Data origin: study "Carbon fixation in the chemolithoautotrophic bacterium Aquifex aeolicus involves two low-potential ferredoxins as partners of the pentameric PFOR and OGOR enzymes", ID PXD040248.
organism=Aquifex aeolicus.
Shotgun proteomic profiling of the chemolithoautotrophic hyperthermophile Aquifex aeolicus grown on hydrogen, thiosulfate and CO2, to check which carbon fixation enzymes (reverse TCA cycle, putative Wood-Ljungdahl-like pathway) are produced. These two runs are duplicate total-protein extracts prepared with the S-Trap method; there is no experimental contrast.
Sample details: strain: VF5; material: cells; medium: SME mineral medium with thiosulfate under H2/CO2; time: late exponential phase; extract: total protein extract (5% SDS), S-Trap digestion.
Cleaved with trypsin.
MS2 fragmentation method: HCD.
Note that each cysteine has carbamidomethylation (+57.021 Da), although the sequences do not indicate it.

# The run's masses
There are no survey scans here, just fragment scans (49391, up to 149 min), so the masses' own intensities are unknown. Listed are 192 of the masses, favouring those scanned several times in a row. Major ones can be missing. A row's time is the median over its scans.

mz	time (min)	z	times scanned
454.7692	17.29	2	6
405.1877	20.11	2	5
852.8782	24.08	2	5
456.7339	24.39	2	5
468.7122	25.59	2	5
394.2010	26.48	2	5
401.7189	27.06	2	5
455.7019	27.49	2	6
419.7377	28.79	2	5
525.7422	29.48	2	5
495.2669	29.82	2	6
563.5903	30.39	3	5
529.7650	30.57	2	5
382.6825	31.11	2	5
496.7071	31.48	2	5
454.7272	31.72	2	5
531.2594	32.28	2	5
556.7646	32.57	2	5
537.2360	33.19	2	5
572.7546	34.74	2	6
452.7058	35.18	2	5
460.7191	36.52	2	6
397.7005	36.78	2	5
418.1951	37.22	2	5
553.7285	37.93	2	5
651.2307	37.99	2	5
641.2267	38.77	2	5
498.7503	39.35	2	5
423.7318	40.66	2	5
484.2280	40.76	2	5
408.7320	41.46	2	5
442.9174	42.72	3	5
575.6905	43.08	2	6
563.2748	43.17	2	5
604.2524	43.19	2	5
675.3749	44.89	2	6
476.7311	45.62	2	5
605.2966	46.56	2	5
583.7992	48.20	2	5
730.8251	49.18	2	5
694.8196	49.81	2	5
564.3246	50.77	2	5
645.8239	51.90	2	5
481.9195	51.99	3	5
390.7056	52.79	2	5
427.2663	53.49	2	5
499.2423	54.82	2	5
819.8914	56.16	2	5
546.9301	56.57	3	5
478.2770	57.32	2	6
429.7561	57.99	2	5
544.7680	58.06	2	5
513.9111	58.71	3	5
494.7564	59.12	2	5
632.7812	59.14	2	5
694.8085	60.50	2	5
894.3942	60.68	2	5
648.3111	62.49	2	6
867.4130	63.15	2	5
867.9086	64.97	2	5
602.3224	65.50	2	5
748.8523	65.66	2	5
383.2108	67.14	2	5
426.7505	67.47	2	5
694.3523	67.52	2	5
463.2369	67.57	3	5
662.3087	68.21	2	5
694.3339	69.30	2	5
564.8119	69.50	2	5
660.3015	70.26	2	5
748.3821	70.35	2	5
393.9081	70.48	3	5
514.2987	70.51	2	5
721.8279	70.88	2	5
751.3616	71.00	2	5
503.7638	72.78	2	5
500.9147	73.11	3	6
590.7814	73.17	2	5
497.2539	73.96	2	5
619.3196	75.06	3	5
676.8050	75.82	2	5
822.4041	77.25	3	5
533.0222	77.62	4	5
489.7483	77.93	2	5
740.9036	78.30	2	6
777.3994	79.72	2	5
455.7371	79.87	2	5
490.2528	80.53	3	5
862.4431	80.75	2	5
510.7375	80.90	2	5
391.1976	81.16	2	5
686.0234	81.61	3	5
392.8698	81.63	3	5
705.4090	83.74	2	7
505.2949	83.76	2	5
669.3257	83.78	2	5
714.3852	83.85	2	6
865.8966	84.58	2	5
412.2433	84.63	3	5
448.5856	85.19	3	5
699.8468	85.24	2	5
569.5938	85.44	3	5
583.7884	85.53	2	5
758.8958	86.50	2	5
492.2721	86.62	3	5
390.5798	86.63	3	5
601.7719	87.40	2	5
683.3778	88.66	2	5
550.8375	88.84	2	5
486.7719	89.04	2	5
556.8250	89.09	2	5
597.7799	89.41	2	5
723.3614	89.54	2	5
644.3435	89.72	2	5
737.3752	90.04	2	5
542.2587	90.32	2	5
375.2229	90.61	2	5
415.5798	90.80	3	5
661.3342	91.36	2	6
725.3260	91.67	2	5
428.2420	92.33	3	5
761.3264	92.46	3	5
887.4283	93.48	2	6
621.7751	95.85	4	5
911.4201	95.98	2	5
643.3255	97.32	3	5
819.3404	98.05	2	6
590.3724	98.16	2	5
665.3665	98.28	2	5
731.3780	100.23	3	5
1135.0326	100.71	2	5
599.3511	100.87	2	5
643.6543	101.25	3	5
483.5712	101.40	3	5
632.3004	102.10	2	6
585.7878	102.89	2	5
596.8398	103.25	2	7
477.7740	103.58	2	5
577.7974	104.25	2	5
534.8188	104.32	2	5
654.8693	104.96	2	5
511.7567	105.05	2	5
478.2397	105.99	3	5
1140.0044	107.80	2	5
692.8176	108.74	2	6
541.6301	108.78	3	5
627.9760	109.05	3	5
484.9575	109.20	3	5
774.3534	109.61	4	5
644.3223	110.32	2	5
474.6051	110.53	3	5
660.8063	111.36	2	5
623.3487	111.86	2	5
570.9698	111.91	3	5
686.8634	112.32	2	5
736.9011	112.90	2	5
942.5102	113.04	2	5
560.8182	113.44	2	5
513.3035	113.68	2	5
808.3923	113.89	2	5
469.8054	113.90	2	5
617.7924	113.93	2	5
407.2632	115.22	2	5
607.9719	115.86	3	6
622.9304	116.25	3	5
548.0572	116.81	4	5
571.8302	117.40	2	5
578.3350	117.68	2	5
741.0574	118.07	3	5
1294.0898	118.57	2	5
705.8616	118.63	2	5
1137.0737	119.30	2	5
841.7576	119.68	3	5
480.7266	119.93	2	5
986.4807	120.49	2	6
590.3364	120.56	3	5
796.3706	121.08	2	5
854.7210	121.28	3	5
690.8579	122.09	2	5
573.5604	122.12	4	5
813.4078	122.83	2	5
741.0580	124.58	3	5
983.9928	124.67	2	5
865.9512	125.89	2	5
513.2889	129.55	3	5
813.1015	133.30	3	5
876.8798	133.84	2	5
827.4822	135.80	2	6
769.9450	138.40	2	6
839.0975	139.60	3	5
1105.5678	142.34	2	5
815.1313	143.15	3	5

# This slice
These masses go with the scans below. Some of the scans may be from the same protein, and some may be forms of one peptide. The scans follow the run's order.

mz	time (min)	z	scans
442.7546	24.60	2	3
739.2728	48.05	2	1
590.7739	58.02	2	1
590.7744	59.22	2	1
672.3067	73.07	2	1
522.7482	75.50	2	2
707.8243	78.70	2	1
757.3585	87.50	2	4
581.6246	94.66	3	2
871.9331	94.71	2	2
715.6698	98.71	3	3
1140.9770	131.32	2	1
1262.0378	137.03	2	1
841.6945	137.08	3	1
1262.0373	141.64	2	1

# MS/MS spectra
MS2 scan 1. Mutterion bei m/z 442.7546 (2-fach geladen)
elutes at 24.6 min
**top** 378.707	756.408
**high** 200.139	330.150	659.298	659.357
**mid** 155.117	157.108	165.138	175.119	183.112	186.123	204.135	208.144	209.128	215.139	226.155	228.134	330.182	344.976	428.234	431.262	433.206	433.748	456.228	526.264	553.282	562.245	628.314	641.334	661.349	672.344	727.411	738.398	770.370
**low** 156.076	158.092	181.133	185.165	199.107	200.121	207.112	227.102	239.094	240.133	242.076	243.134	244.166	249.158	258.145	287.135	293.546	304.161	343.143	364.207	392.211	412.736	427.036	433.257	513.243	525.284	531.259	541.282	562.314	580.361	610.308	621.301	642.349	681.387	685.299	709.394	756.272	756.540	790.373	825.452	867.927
Proposed peptide: KPPMGGIGK, probability 98%
Source protein: Heterodisulfide reductase subunit B (hdrB, O66718)
Fragment matches:
  204.135 y2
  431.262 y5
  659.357 y7
  330.182 y7²⁺
  756.408 y8
  378.707 y8²⁺
  226.155 b2
  738.398 b8
  186.123 y2-H2O
  208.144 b2-H2O
  209.128 b2-NH3
  433.748 precursor-H2O²⁺
  228.134 int(GGI)
  343.143 int(PMGG)
  456.228 int(PMGGI)
  553.282 int(PPMGGI)

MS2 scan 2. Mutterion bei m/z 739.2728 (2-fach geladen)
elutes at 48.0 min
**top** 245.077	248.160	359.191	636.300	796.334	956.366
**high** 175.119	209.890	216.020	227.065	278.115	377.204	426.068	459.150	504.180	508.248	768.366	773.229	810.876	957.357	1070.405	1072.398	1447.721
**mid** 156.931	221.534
Proposed peptide: EDYNCCGAMETK, probability 99%
Source protein: Heterodisulfide reductase subunit B (hdrB, O66718)
Fragment matches:
  248.160 y2
  377.204 y3
  508.248 y4
  636.300 y6
  796.334 y7
  956.366 y8
  1070.405 y9
  245.077 b2
  359.191 y3-H2O
  227.065 b2-H2O
  504.180 b4-H2O
  278.115 int(YN)

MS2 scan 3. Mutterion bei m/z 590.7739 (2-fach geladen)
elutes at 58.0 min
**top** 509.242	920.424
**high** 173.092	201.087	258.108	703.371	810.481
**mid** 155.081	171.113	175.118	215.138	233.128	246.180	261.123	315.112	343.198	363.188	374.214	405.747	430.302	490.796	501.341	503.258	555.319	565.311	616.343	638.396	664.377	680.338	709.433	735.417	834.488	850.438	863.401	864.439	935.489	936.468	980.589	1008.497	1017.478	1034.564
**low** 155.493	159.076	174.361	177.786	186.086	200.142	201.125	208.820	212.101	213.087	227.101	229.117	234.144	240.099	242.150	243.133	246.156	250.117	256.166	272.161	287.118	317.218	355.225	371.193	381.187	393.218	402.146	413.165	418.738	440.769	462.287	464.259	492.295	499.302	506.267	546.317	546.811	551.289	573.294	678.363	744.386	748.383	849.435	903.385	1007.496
Proposed peptide: YPGCSLEGAAR, probability 99%
Source protein: Heterodisulfide reductase subunit B (hdrB, O66718)
Fragment matches:
  175.118 y1
  246.156 y2
  374.214 y4
  503.258 y5
  616.343 y6
  703.371 y7
  863.401 y8
  920.424 y9
  1017.478 y10
  509.242 y10²⁺
  261.123 b2
  233.128 a2
  240.099 int(EGA-H2O)
  258.108 int(EGA)
  315.112 int(PGC)
  371.193 int(LEGA)
  402.146 int(PGCS)

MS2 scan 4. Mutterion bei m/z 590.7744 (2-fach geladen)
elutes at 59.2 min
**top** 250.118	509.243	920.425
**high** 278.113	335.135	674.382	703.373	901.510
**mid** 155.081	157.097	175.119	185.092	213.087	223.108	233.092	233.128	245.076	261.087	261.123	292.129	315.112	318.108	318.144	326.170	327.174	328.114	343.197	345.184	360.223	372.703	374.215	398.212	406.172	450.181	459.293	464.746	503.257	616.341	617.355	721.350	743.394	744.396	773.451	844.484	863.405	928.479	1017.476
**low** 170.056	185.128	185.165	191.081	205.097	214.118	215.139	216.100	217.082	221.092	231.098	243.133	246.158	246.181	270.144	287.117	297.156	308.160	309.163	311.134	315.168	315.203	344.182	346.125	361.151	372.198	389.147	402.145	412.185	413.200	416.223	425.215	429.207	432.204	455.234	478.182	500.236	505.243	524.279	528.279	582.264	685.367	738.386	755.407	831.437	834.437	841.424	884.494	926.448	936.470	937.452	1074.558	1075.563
The same precursor as scan 3. Shared peaks include scan 3's y4, y5, y6, y7, y8, y9, y10 and y10²⁺.
Proposed peptide: YPGCSLEGAAR, probability 99%
Source protein: Heterodisulfide reductase subunit B (hdrB, O66718)
Fragment matches:
  175.119 y1
  246.158 y2
  374.215 y4
  503.257 y5
  616.341 y6
  703.373 y7
  863.405 y8
  432.204 y8²⁺
  920.425 y9
  1017.476 y10
  509.243 y10²⁺
  261.123 b2
  318.144 b3
  685.367 y7-H2O
  500.236 y10-H2O²⁺
  233.128 a2
  582.264 precursor-NH3²⁺
  315.112 int(PGC)
  361.151 int(CSL)
  402.145 int(PGCS)

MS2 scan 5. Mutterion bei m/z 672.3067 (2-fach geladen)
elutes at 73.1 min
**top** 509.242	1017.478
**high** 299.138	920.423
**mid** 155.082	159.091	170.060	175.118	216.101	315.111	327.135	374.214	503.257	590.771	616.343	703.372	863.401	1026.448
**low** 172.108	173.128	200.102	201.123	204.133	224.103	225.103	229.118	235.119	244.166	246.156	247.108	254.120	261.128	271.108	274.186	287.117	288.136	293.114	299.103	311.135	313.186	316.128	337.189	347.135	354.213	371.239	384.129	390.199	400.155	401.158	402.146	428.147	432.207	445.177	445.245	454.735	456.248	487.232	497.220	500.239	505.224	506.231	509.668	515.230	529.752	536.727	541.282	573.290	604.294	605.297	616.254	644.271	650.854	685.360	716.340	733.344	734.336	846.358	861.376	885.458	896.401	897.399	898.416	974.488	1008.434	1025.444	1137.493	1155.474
Compared with scan 4, this peptide measures about 163.06 Da heavier. The peaks in common include scan 4's y5, y6, y7, y8, y8²⁺, y9, y10 and y10²⁺.
Proposed peptide: YYPGCSLEGAAR, probability 99%
Source protein: Heterodisulfide reductase subunit B (hdrB, O66718)
Fragment matches:
  175.118 y1
  246.156 y2
  374.214 y4
  503.257 y5
  616.343 y6
  703.372 y7
  863.401 y8
  432.207 y8²⁺
  920.423 y9
  1017.478 y10
  509.242 y10²⁺
  590.771 y11²⁺
  327.135 b2
  685.360 y7-H2O
  500.239 y10-H2O²⁺
  299.138 a2
  155.082 int(PG)
  173.128 int(SL-CO)
  200.102 int(GAA)
  201.123 int(SL)
  315.111 int(PGC)
  402.146 int(PGCS)
  515.230 int(PGCSL)
  644.271 int(PGCSLE)

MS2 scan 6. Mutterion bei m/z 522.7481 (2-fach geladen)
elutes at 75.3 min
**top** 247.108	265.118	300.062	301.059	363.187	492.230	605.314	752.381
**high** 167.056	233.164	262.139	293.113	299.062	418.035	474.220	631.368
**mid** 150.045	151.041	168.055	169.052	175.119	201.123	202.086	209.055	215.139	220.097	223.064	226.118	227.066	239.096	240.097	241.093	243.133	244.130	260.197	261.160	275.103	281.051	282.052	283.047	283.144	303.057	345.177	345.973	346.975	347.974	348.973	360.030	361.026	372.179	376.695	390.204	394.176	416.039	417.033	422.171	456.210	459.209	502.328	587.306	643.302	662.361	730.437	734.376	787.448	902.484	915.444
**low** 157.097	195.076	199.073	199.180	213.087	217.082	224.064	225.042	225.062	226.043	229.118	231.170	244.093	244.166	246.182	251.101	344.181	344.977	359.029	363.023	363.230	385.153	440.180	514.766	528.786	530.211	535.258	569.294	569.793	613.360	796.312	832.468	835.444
Proposed peptide: EYFLETDK, probability 99%
Source protein: Heterodisulfide reductase subunit B (hdrB, O66718)
Fragment matches:
  262.139 y2
  363.187 y3
  492.230 y4
  605.314 y5
  752.381 y6
  376.695 y6²⁺
  915.444 y7
  293.113 b2
  440.180 b3
  244.130 y2-H2O
  345.177 y3-H2O
  474.220 y4-H2O
  587.306 y5-H2O
  734.376 y6-H2O
  275.103 b2-H2O
  422.171 b3-H2O
  535.258 b4-H2O
  265.118 a2
  199.073 int(TD-H2O)
  215.139 int(LE-CO)
  217.082 int(TD)
  233.164 int(FL-CO)
  243.133 int(LE)
  261.160 int(FL)
  344.181 int(LET)
  390.204 int(FLE)
  459.209 int(LETD)

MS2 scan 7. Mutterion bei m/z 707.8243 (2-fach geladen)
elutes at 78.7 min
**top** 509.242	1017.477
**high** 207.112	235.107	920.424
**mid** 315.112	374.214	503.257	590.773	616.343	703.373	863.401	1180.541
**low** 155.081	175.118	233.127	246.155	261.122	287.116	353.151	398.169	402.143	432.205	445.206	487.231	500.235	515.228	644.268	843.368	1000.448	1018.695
Compared with scan 5, this peptide measures about 71.04 Da heavier. Shared peaks include that scan's y6, y7, y8, y8²⁺, y9, y10, y10²⁺ and y11²⁺. Moved by the same mass: that scan's b2 to 398.169 (b3 here).
Proposed peptide: AYYPGCSLEGAAR, probability 99%
Source protein: Heterodisulfide reductase subunit B (hdrB, O66718)
Fragment matches:
  175.118 y1
  246.155 y2
  374.214 y4
  503.257 y5
  616.343 y6
  703.373 y7
  863.401 y8
  432.205 y8²⁺
  920.424 y9
  1017.477 y10
  509.242 y10²⁺
  1180.541 y11
  590.773 y11²⁺
  235.107 b2
  398.169 b3
  1000.448 y10-NH3
  500.235 y10-H2O²⁺
  207.112 a2
  155.081 int(PG)
  233.127 int(YP-CO)
  261.122 int(YP)
  315.112 int(PGC)
  402.143 int(PGCS)
  515.228 int(PGCSL)
  644.268 int(PGCSLE)

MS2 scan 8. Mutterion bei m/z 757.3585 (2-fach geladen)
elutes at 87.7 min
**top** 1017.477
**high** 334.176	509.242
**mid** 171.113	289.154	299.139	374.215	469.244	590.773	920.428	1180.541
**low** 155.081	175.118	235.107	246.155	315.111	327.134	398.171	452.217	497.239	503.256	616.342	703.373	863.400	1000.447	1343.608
Against scan 7, this peptide measures about 99.07 Da heavier. Shared peaks include that scan's y6, y7, y8, y9, y10, y10²⁺, y11 and y11²⁺. Moved by the same mass: scan 7's b2 to 334.176 (b3 here), b3 to 497.239 (b4 here).
Proposed peptide: VAYYPGCSLEGAAR, probability 99%
Source protein: Heterodisulfide reductase subunit B (hdrB, O66718)
Fragment matches:
  175.118 y1
  246.155 y2
  374.215 y4
  503.256 y5
  616.342 y6
  703.373 y7
  863.400 y8
  920.428 y9
  1017.477 y10
  509.242 y10²⁺
  1180.541 y11
  590.773 y11²⁺
  1343.608 y12
  171.113 b2
  334.176 b3
  497.239 b4
  1000.447 y10-NH3
  469.244 a4
  155.081 int(PG)
  235.107 int(AY)
  299.139 int(YY-CO)
  315.111 int(PGC)
  327.134 int(YY)
  398.171 int(AYY)

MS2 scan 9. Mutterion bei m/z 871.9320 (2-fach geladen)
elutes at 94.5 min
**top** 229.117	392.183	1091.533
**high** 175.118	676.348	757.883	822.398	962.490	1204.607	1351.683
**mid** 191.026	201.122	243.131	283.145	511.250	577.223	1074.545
Proposed peptide: VEYFLETDKNTLDR, probability 99%
Source protein: Heterodisulfide reductase subunit B (hdrB, O66718)
Fragment matches:
  175.118 y1
  962.490 y8
  1091.533 y9
  1204.607 y10
  1351.683 y11
  676.348 y11²⁺
  757.883 y12²⁺
  822.398 y13²⁺
  229.117 b2
  392.183 b3
  201.122 a2

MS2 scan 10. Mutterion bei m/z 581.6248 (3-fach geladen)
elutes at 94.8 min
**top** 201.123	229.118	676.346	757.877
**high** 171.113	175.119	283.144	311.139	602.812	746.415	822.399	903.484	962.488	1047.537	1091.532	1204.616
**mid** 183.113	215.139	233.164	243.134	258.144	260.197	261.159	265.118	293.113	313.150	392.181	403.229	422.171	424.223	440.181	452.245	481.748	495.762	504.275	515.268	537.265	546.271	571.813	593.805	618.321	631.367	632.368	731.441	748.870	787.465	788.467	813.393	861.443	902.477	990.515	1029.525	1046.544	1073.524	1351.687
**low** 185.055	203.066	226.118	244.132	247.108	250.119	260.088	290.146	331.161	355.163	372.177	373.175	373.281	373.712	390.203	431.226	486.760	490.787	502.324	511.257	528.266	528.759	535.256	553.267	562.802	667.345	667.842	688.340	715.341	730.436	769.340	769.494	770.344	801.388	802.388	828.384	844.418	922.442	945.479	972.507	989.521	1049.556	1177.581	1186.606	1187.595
Same neutral mass as scan 9, in a different charge state and at about the same time. Shared peaks include scan 9's y1, y8, y9, y10, y11, y11²⁺, y12²⁺ and y13²⁺.
Proposed peptide: VEYFLETDKNTLDR, probability 99%
Source protein: Heterodisulfide reductase subunit B (hdrB, O66718)
Fragment matches:
  175.119 y1
  290.146 y2
  403.229 y3
  504.275 y4
  618.321 y5
  746.415 y6
  373.712 y6²⁺
  861.443 y7
  431.226 y7²⁺
  962.488 y8
  481.748 y8²⁺
  1091.532 y9
  546.271 y9²⁺
  1204.616 y10
  602.812 y10²⁺
  1351.687 y11
  676.346 y11²⁺
  757.877 y12²⁺
  822.399 y13²⁺
  229.118 b2
  392.181 b3
  244.132 y4-NH3²⁺
  844.418 y7-NH3
  1073.524 y9-H2O
  537.265 y9-H2O²⁺
  1186.606 y10-H2O
  1187.595 y10-NH3
  593.805 y10-H2O²⁺
  667.345 y11-H2O²⁺
  748.870 y12-H2O²⁺
  813.393 y13-H2O²⁺
  201.123 a2
  215.139 int(TL)
  233.164 int(FL-CO)
  243.134 int(LE)
  261.159 int(FL)
  265.118 int(EY-CO)
  283.144 int(YF-CO)
  293.113 int(EY)
  311.139 int(YF)
  390.203 int(FLE)
  422.171 int(EYF-H2O)
  424.223 int(YFL)
  440.181 int(EYF)
  553.267 int(EYFL)
  667.842 y11-H2O²⁺ M+1

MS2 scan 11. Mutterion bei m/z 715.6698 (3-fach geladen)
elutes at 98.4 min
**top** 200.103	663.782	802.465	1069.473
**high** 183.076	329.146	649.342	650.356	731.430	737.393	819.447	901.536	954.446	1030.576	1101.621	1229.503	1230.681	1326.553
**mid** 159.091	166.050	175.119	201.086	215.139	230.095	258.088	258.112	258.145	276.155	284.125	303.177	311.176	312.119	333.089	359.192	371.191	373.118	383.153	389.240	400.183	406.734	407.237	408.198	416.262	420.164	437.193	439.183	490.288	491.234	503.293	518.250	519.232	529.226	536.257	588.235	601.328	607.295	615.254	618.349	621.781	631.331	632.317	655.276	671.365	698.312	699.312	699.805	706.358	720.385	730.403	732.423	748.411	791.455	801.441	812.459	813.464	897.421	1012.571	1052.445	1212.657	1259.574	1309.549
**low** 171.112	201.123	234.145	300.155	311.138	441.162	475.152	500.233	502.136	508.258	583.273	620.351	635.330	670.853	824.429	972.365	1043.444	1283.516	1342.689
Proposed peptide: QGHNVIVAPCN(deam)GCSFSLQR, probability 99%
Source protein: Heterodisulfide reductase subunit B (hdrB, O66718)
Fragment matches:
  175.119 y1
  303.177 y2
  416.262 y3
  503.293 y4
  650.356 y5
  737.393 y6
  897.421 y7
  954.446 y8
  1069.473 y9
  1229.503 y10
  615.254 y10²⁺
  1326.553 y11
  663.782 y11²⁺
  437.193 b4
  536.257 b5
  649.342 b6
  748.411 b7
  819.447 b8
  1052.445 y9-NH3
  420.164 b4-NH3
  518.250 b5-H2O
  519.232 b5-NH3
  631.331 b6-H2O
  632.317 b6-NH3
  730.403 b7-H2O
  801.441 b8-H2O
  791.455 a8
  171.112 int(VA)
  201.123 int(SL)
  333.089 int(CN(deam)G)
  373.118 int(PCN(deam))
  408.198 int(GHNV)

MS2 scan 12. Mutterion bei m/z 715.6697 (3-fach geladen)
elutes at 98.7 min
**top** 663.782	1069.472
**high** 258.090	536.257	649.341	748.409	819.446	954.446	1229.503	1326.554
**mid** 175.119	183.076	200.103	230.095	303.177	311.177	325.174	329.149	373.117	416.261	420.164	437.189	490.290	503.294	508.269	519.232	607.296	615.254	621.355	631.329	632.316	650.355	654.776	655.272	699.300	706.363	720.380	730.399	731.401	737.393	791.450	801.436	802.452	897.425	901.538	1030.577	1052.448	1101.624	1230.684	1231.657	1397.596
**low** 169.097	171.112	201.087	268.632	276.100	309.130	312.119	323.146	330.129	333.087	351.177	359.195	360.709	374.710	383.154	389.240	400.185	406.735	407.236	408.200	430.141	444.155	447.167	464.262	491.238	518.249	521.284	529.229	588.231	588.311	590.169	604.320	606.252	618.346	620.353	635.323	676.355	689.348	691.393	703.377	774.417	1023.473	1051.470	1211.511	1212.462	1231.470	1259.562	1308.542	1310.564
Same precursor as scan 11 and at about the same time. Shared peaks include that scan's y6, y7, y8, y9, y10, y10²⁺, y11 and y11²⁺.
Proposed peptide: QGHNVIVAPCN(deam)GCSFSLQR, probability 99%
Source protein: Heterodisulfide reductase subunit B (hdrB, O66718)
Fragment matches:
  175.119 y1
  303.177 y2
  416.261 y3
  503.294 y4
  737.393 y6
  897.425 y7
  954.446 y8
  1069.472 y9
  1229.503 y10
  615.254 y10²⁺
  1326.554 y11
  663.782 y11²⁺
  1397.596 y12
  699.300 y12²⁺
  323.146 b3
  437.189 b4
  536.257 b5
  268.632 b5²⁺
  649.341 b6
  325.174 b6²⁺
  748.409 b7
  374.710 b7²⁺
  819.446 b8
  1051.470 y9-H2O
  1052.448 y9-NH3
  606.252 y10-H2O²⁺
  1308.542 y11-H2O
  654.776 y11-H2O²⁺
  655.272 y11-NH3²⁺
  420.164 b4-NH3
  518.249 b5-H2O
  519.232 b5-NH3
  631.329 b6-H2O
  632.316 b6-NH3
  730.399 b7-H2O
  801.436 b8-H2O
  791.450 a8
  169.097 int(AP)
  171.112 int(VA)
  230.095 int(PC-CO)
  258.090 int(PC)
  309.130 int(GHN)
  333.087 int(CN(deam)G)
  351.177 int(HNV)
  373.117 int(PCN(deam))
  408.200 int(GHNV)
  430.141 int(PCN(deam)G)
  444.155 int(APCN(deam))
  464.262 int(HNVI)
  590.169 int(PCN(deam)GC)

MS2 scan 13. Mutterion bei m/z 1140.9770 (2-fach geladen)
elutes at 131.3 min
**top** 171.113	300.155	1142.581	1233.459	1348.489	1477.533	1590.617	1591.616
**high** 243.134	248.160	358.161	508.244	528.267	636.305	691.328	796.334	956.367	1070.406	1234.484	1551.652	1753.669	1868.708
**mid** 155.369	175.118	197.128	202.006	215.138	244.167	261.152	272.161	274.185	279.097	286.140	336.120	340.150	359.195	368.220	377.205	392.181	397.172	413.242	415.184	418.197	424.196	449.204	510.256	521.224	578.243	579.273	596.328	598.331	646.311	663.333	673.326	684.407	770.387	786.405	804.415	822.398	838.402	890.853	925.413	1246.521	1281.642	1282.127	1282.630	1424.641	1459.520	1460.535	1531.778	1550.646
Relative to scan 2, the neutral mass is about 803.41 Da heavier. Recurring here: that scan's y2, y3, y4, y6, y7, y8 and y9.
Proposed peptide: GLELDYLEDYNCCGAMETK, probability 99%
Source protein: Heterodisulfide reductase subunit B (hdrB, O66718)
Fragment matches:
  248.160 y2
  377.205 y3
  508.244 y4
  579.273 y5
  636.305 y6
  796.334 y7
  956.367 y8
  1070.406 y9
  1233.459 y10
  1348.489 y11
  1477.533 y12
  1590.617 y13
  1753.669 y14
  1868.708 y15
  171.113 b2
  300.155 b3
  413.242 b4
  528.267 b5
  691.328 b6
  804.415 b7
  359.195 y3-H2O
  1459.520 y12-H2O
  1460.535 y12-NH3
  510.256 b5-H2O
  673.326 b6-H2O
  786.405 b7-H2O
  272.161 a3
  663.333 a6
  215.138 int(LE-CO)
  243.134 int(LE)
  279.097 int(DY)
  340.150 int(ELD-H2O)
  358.161 int(ELD)
  392.181 int(LDY)
  521.224 int(ELDY)
  1591.616 y13 M+1

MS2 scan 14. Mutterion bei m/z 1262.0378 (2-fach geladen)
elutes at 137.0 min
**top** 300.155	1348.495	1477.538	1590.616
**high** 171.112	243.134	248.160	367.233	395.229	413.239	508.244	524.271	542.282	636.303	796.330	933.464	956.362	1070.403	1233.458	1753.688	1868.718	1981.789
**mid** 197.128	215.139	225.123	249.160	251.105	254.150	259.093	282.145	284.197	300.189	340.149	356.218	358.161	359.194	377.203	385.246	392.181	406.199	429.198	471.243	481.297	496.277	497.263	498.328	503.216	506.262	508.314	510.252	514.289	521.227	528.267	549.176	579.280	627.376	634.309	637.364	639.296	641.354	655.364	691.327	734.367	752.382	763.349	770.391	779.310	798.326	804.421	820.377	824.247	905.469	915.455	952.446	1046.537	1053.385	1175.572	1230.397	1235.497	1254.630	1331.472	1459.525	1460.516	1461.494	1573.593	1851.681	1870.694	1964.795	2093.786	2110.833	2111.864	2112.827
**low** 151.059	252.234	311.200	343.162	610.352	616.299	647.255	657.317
Against scan 13, the neutral mass is about 242.12 Da heavier. Recurring here: scan 13's y8, y9, y10, y11, y12, y13, y14 and y15. Shifted by that mass: that scan's b2 to 413.239 (b4 here), b3 to 542.282 (b5 here), b4 to 655.364 (b6 here), b5 to 770.391 (b7 here), b6 to 933.464 (b8 here).
Proposed peptide: ELGLELDYLEDYNCCGAMETK, probability 99%
Source protein: Heterodisulfide reductase subunit B (hdrB, O66718)
Fragment matches:
  248.160 y2
  377.203 y3
  508.244 y4
  579.280 y5
  636.303 y6
  796.330 y7
  956.362 y8
  1070.403 y9
  1233.458 y10
  1348.495 y11
  1477.538 y12
  1590.616 y13
  1753.688 y14
  1868.718 y15
  1981.789 y16
  2110.833 y17
  243.134 b2
  300.155 b3
  413.239 b4
  542.282 b5
  655.364 b6
  770.391 b7
  933.464 b8
  1046.537 b9
  1175.572 b10
  359.194 y3-H2O
  779.310 y7-NH3
  1053.385 y9-NH3
  1331.472 y11-NH3
  1459.525 y12-H2O
  1460.516 y12-NH3
  1573.593 y13-NH3
  1851.681 y15-NH3
  2093.786 y17-NH3
  225.123 b2-H2O
  282.145 b3-H2O
  395.229 b4-H2O
  524.271 b5-H2O
  637.364 b6-H2O
  752.382 b7-H2O
  915.455 b8-H2O
  215.139 a2
  385.246 a4
  514.289 a5
  171.112 int(LG)
  284.197 int(LGL)
  340.149 int(ELD-H2O)
  356.218 int(LEL)
  358.161 int(ELD)
  392.181 int(LDY)
  406.199 int(YLE)
  471.243 int(LELD)
  521.227 int(ELDY)

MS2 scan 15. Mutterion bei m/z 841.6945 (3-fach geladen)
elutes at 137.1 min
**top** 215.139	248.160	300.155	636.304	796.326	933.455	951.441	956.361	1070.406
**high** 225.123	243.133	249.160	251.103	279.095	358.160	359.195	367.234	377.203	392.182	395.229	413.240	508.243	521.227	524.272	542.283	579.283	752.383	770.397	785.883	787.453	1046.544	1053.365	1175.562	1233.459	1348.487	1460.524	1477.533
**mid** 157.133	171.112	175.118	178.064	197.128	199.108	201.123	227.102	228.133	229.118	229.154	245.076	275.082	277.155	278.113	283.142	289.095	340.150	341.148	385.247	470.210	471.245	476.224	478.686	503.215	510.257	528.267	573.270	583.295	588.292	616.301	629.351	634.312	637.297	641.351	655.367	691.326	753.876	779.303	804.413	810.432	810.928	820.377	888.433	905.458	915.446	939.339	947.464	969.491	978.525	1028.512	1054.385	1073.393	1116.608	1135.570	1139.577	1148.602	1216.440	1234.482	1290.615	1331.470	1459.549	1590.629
Same neutral mass as scan 14, in a different charge state and at about the same time. Recurring here: scan 14's y6, y7, y8, y9, y10, y11, y12 and y13.
Proposed peptide: ELGLELDYLEDYNCCGAMETK, probability 99%
Source protein: Heterodisulfide reductase subunit B (hdrB, O66718)
Fragment matches:
  248.160 y2
  377.203 y3
  508.243 y4
  579.283 y5
  636.304 y6
  796.326 y7
  956.361 y8
  478.686 y8²⁺
  1070.406 y9
  1233.459 y10
  1348.487 y11
  1477.533 y12
  1590.629 y13
  243.133 b2
  300.155 b3
  413.240 b4
  542.283 b5
  655.367 b6
  770.397 b7
  933.455 b8
  1046.544 b9
  1175.562 b10
  1290.615 b11
  359.195 y3-H2O
  779.303 y7-NH3
  939.339 y8-NH3
  1053.365 y9-NH3
  1216.440 y10-NH3
  1331.470 y11-NH3
  1459.549 y12-H2O
  1460.524 y12-NH3
  225.123 b2-H2O
  395.229 b4-H2O
  524.272 b5-H2O
  752.383 b7-H2O
  915.446 b8-H2O
  1028.512 b9-H2O
  215.139 a2
  385.247 a4
  905.458 a8
  171.112 int(LG)
  201.123 int(LD-CO)
  229.118 int(LD)
  245.076 int(ED)
  249.160 int(YL-CO)
  251.103 int(DY-CO)
  275.082 int(NC)
  277.155 int(YL)
  278.113 int(YN)
  279.095 int(DY)
  289.095 int(CGA)
  340.150 int(ELD-H2O)
  358.160 int(ELD)
  392.182 int(LDY)
  471.245 int(LELD)
  521.227 int(ELDY)

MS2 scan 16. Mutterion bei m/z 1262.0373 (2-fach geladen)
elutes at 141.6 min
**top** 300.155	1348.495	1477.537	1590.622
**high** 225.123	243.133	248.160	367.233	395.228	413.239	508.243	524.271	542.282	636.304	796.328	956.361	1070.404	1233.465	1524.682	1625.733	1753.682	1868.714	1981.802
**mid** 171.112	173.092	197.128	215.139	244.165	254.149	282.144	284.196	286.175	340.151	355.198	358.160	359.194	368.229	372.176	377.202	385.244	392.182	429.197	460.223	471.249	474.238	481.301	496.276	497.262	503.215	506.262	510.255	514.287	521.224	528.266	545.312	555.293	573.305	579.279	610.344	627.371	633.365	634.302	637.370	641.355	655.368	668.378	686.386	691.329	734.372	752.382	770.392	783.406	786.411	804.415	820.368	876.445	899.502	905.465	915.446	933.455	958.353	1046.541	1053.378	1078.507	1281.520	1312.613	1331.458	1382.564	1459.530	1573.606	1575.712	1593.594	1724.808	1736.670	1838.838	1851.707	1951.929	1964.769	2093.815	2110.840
The same precursor as scan 14, but 5 min later. The peaks in common include that scan's y10, y11, y12, y13, y14, y15, y16 and y17.
Proposed peptide: ELGLELDYLEDYNCCGAMETK, probability 99%
Source protein: Heterodisulfide reductase subunit B (hdrB, O66718)
Fragment matches:
  248.160 y2
  377.202 y3
  508.243 y4
  579.279 y5
  636.304 y6
  796.328 y7
  956.361 y8
  1070.404 y9
  1233.465 y10
  1348.495 y11
  1477.537 y12
  1590.622 y13
  1753.682 y14
  1868.714 y15
  1981.802 y16
  2110.840 y17
  243.133 b2
  300.155 b3
  413.239 b4
  542.282 b5
  655.368 b6
  770.392 b7
  933.455 b8
  1046.541 b9
  359.194 y3-H2O
  1053.378 y9-NH3
  1331.458 y11-NH3
  1459.530 y12-H2O
  1573.606 y13-NH3
  1736.670 y14-NH3
  1964.769 y16-NH3
  2093.815 y17-NH3
  225.123 b2-H2O
  282.144 b3-H2O
  395.228 b4-H2O
  524.271 b5-H2O
  752.382 b7-H2O
  915.446 b8-H2O
  215.139 a2
  385.244 a4
  514.287 a5
  627.371 a6
  905.465 a8
  171.112 int(LG)
  284.196 int(LGL)
  340.151 int(ELD-H2O)
  358.160 int(ELD)
  392.182 int(LDY)
  521.224 int(ELDY)

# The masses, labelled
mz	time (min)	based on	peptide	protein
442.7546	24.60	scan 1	KPPMGGIGK	hdrB
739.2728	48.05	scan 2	EDYNCCGAMETK	hdrB
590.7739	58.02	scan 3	YPGCSLEGAAR	hdrB
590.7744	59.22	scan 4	YPGCSLEGAAR	hdrB
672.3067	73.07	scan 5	YYPGCSLEGAAR	hdrB
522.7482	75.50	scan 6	EYFLETDK	hdrB
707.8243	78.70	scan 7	AYYPGCSLEGAAR	hdrB
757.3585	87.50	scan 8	VAYYPGCSLEGAAR	hdrB
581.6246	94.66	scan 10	VEYFLETDKNTLDR	hdrB
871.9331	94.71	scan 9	VEYFLETDKNTLDR	hdrB
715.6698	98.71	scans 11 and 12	QGHNVIVAPCN(deam)GCSFSLQR	hdrB
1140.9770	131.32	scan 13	GLELDYLEDYNCCGAMETK	hdrB
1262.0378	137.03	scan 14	ELGLELDYLEDYNCCGAMETK	hdrB
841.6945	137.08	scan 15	ELGLELDYLEDYNCCGAMETK	hdrB
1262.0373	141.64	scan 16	ELGLELDYLEDYNCCGAMETK	hdrB

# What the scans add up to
- Scans 1, 2, 3, 4, 5, 6, 7, 8, 9, 10, 11, 12, 13, 14, 15 and 16: 11 peptides of Heterodisulfide reductase subunit B (hdrB, O66718). These scans cover residues 9-17, 19-32, 44-64 and 85-117 of its 331 residues.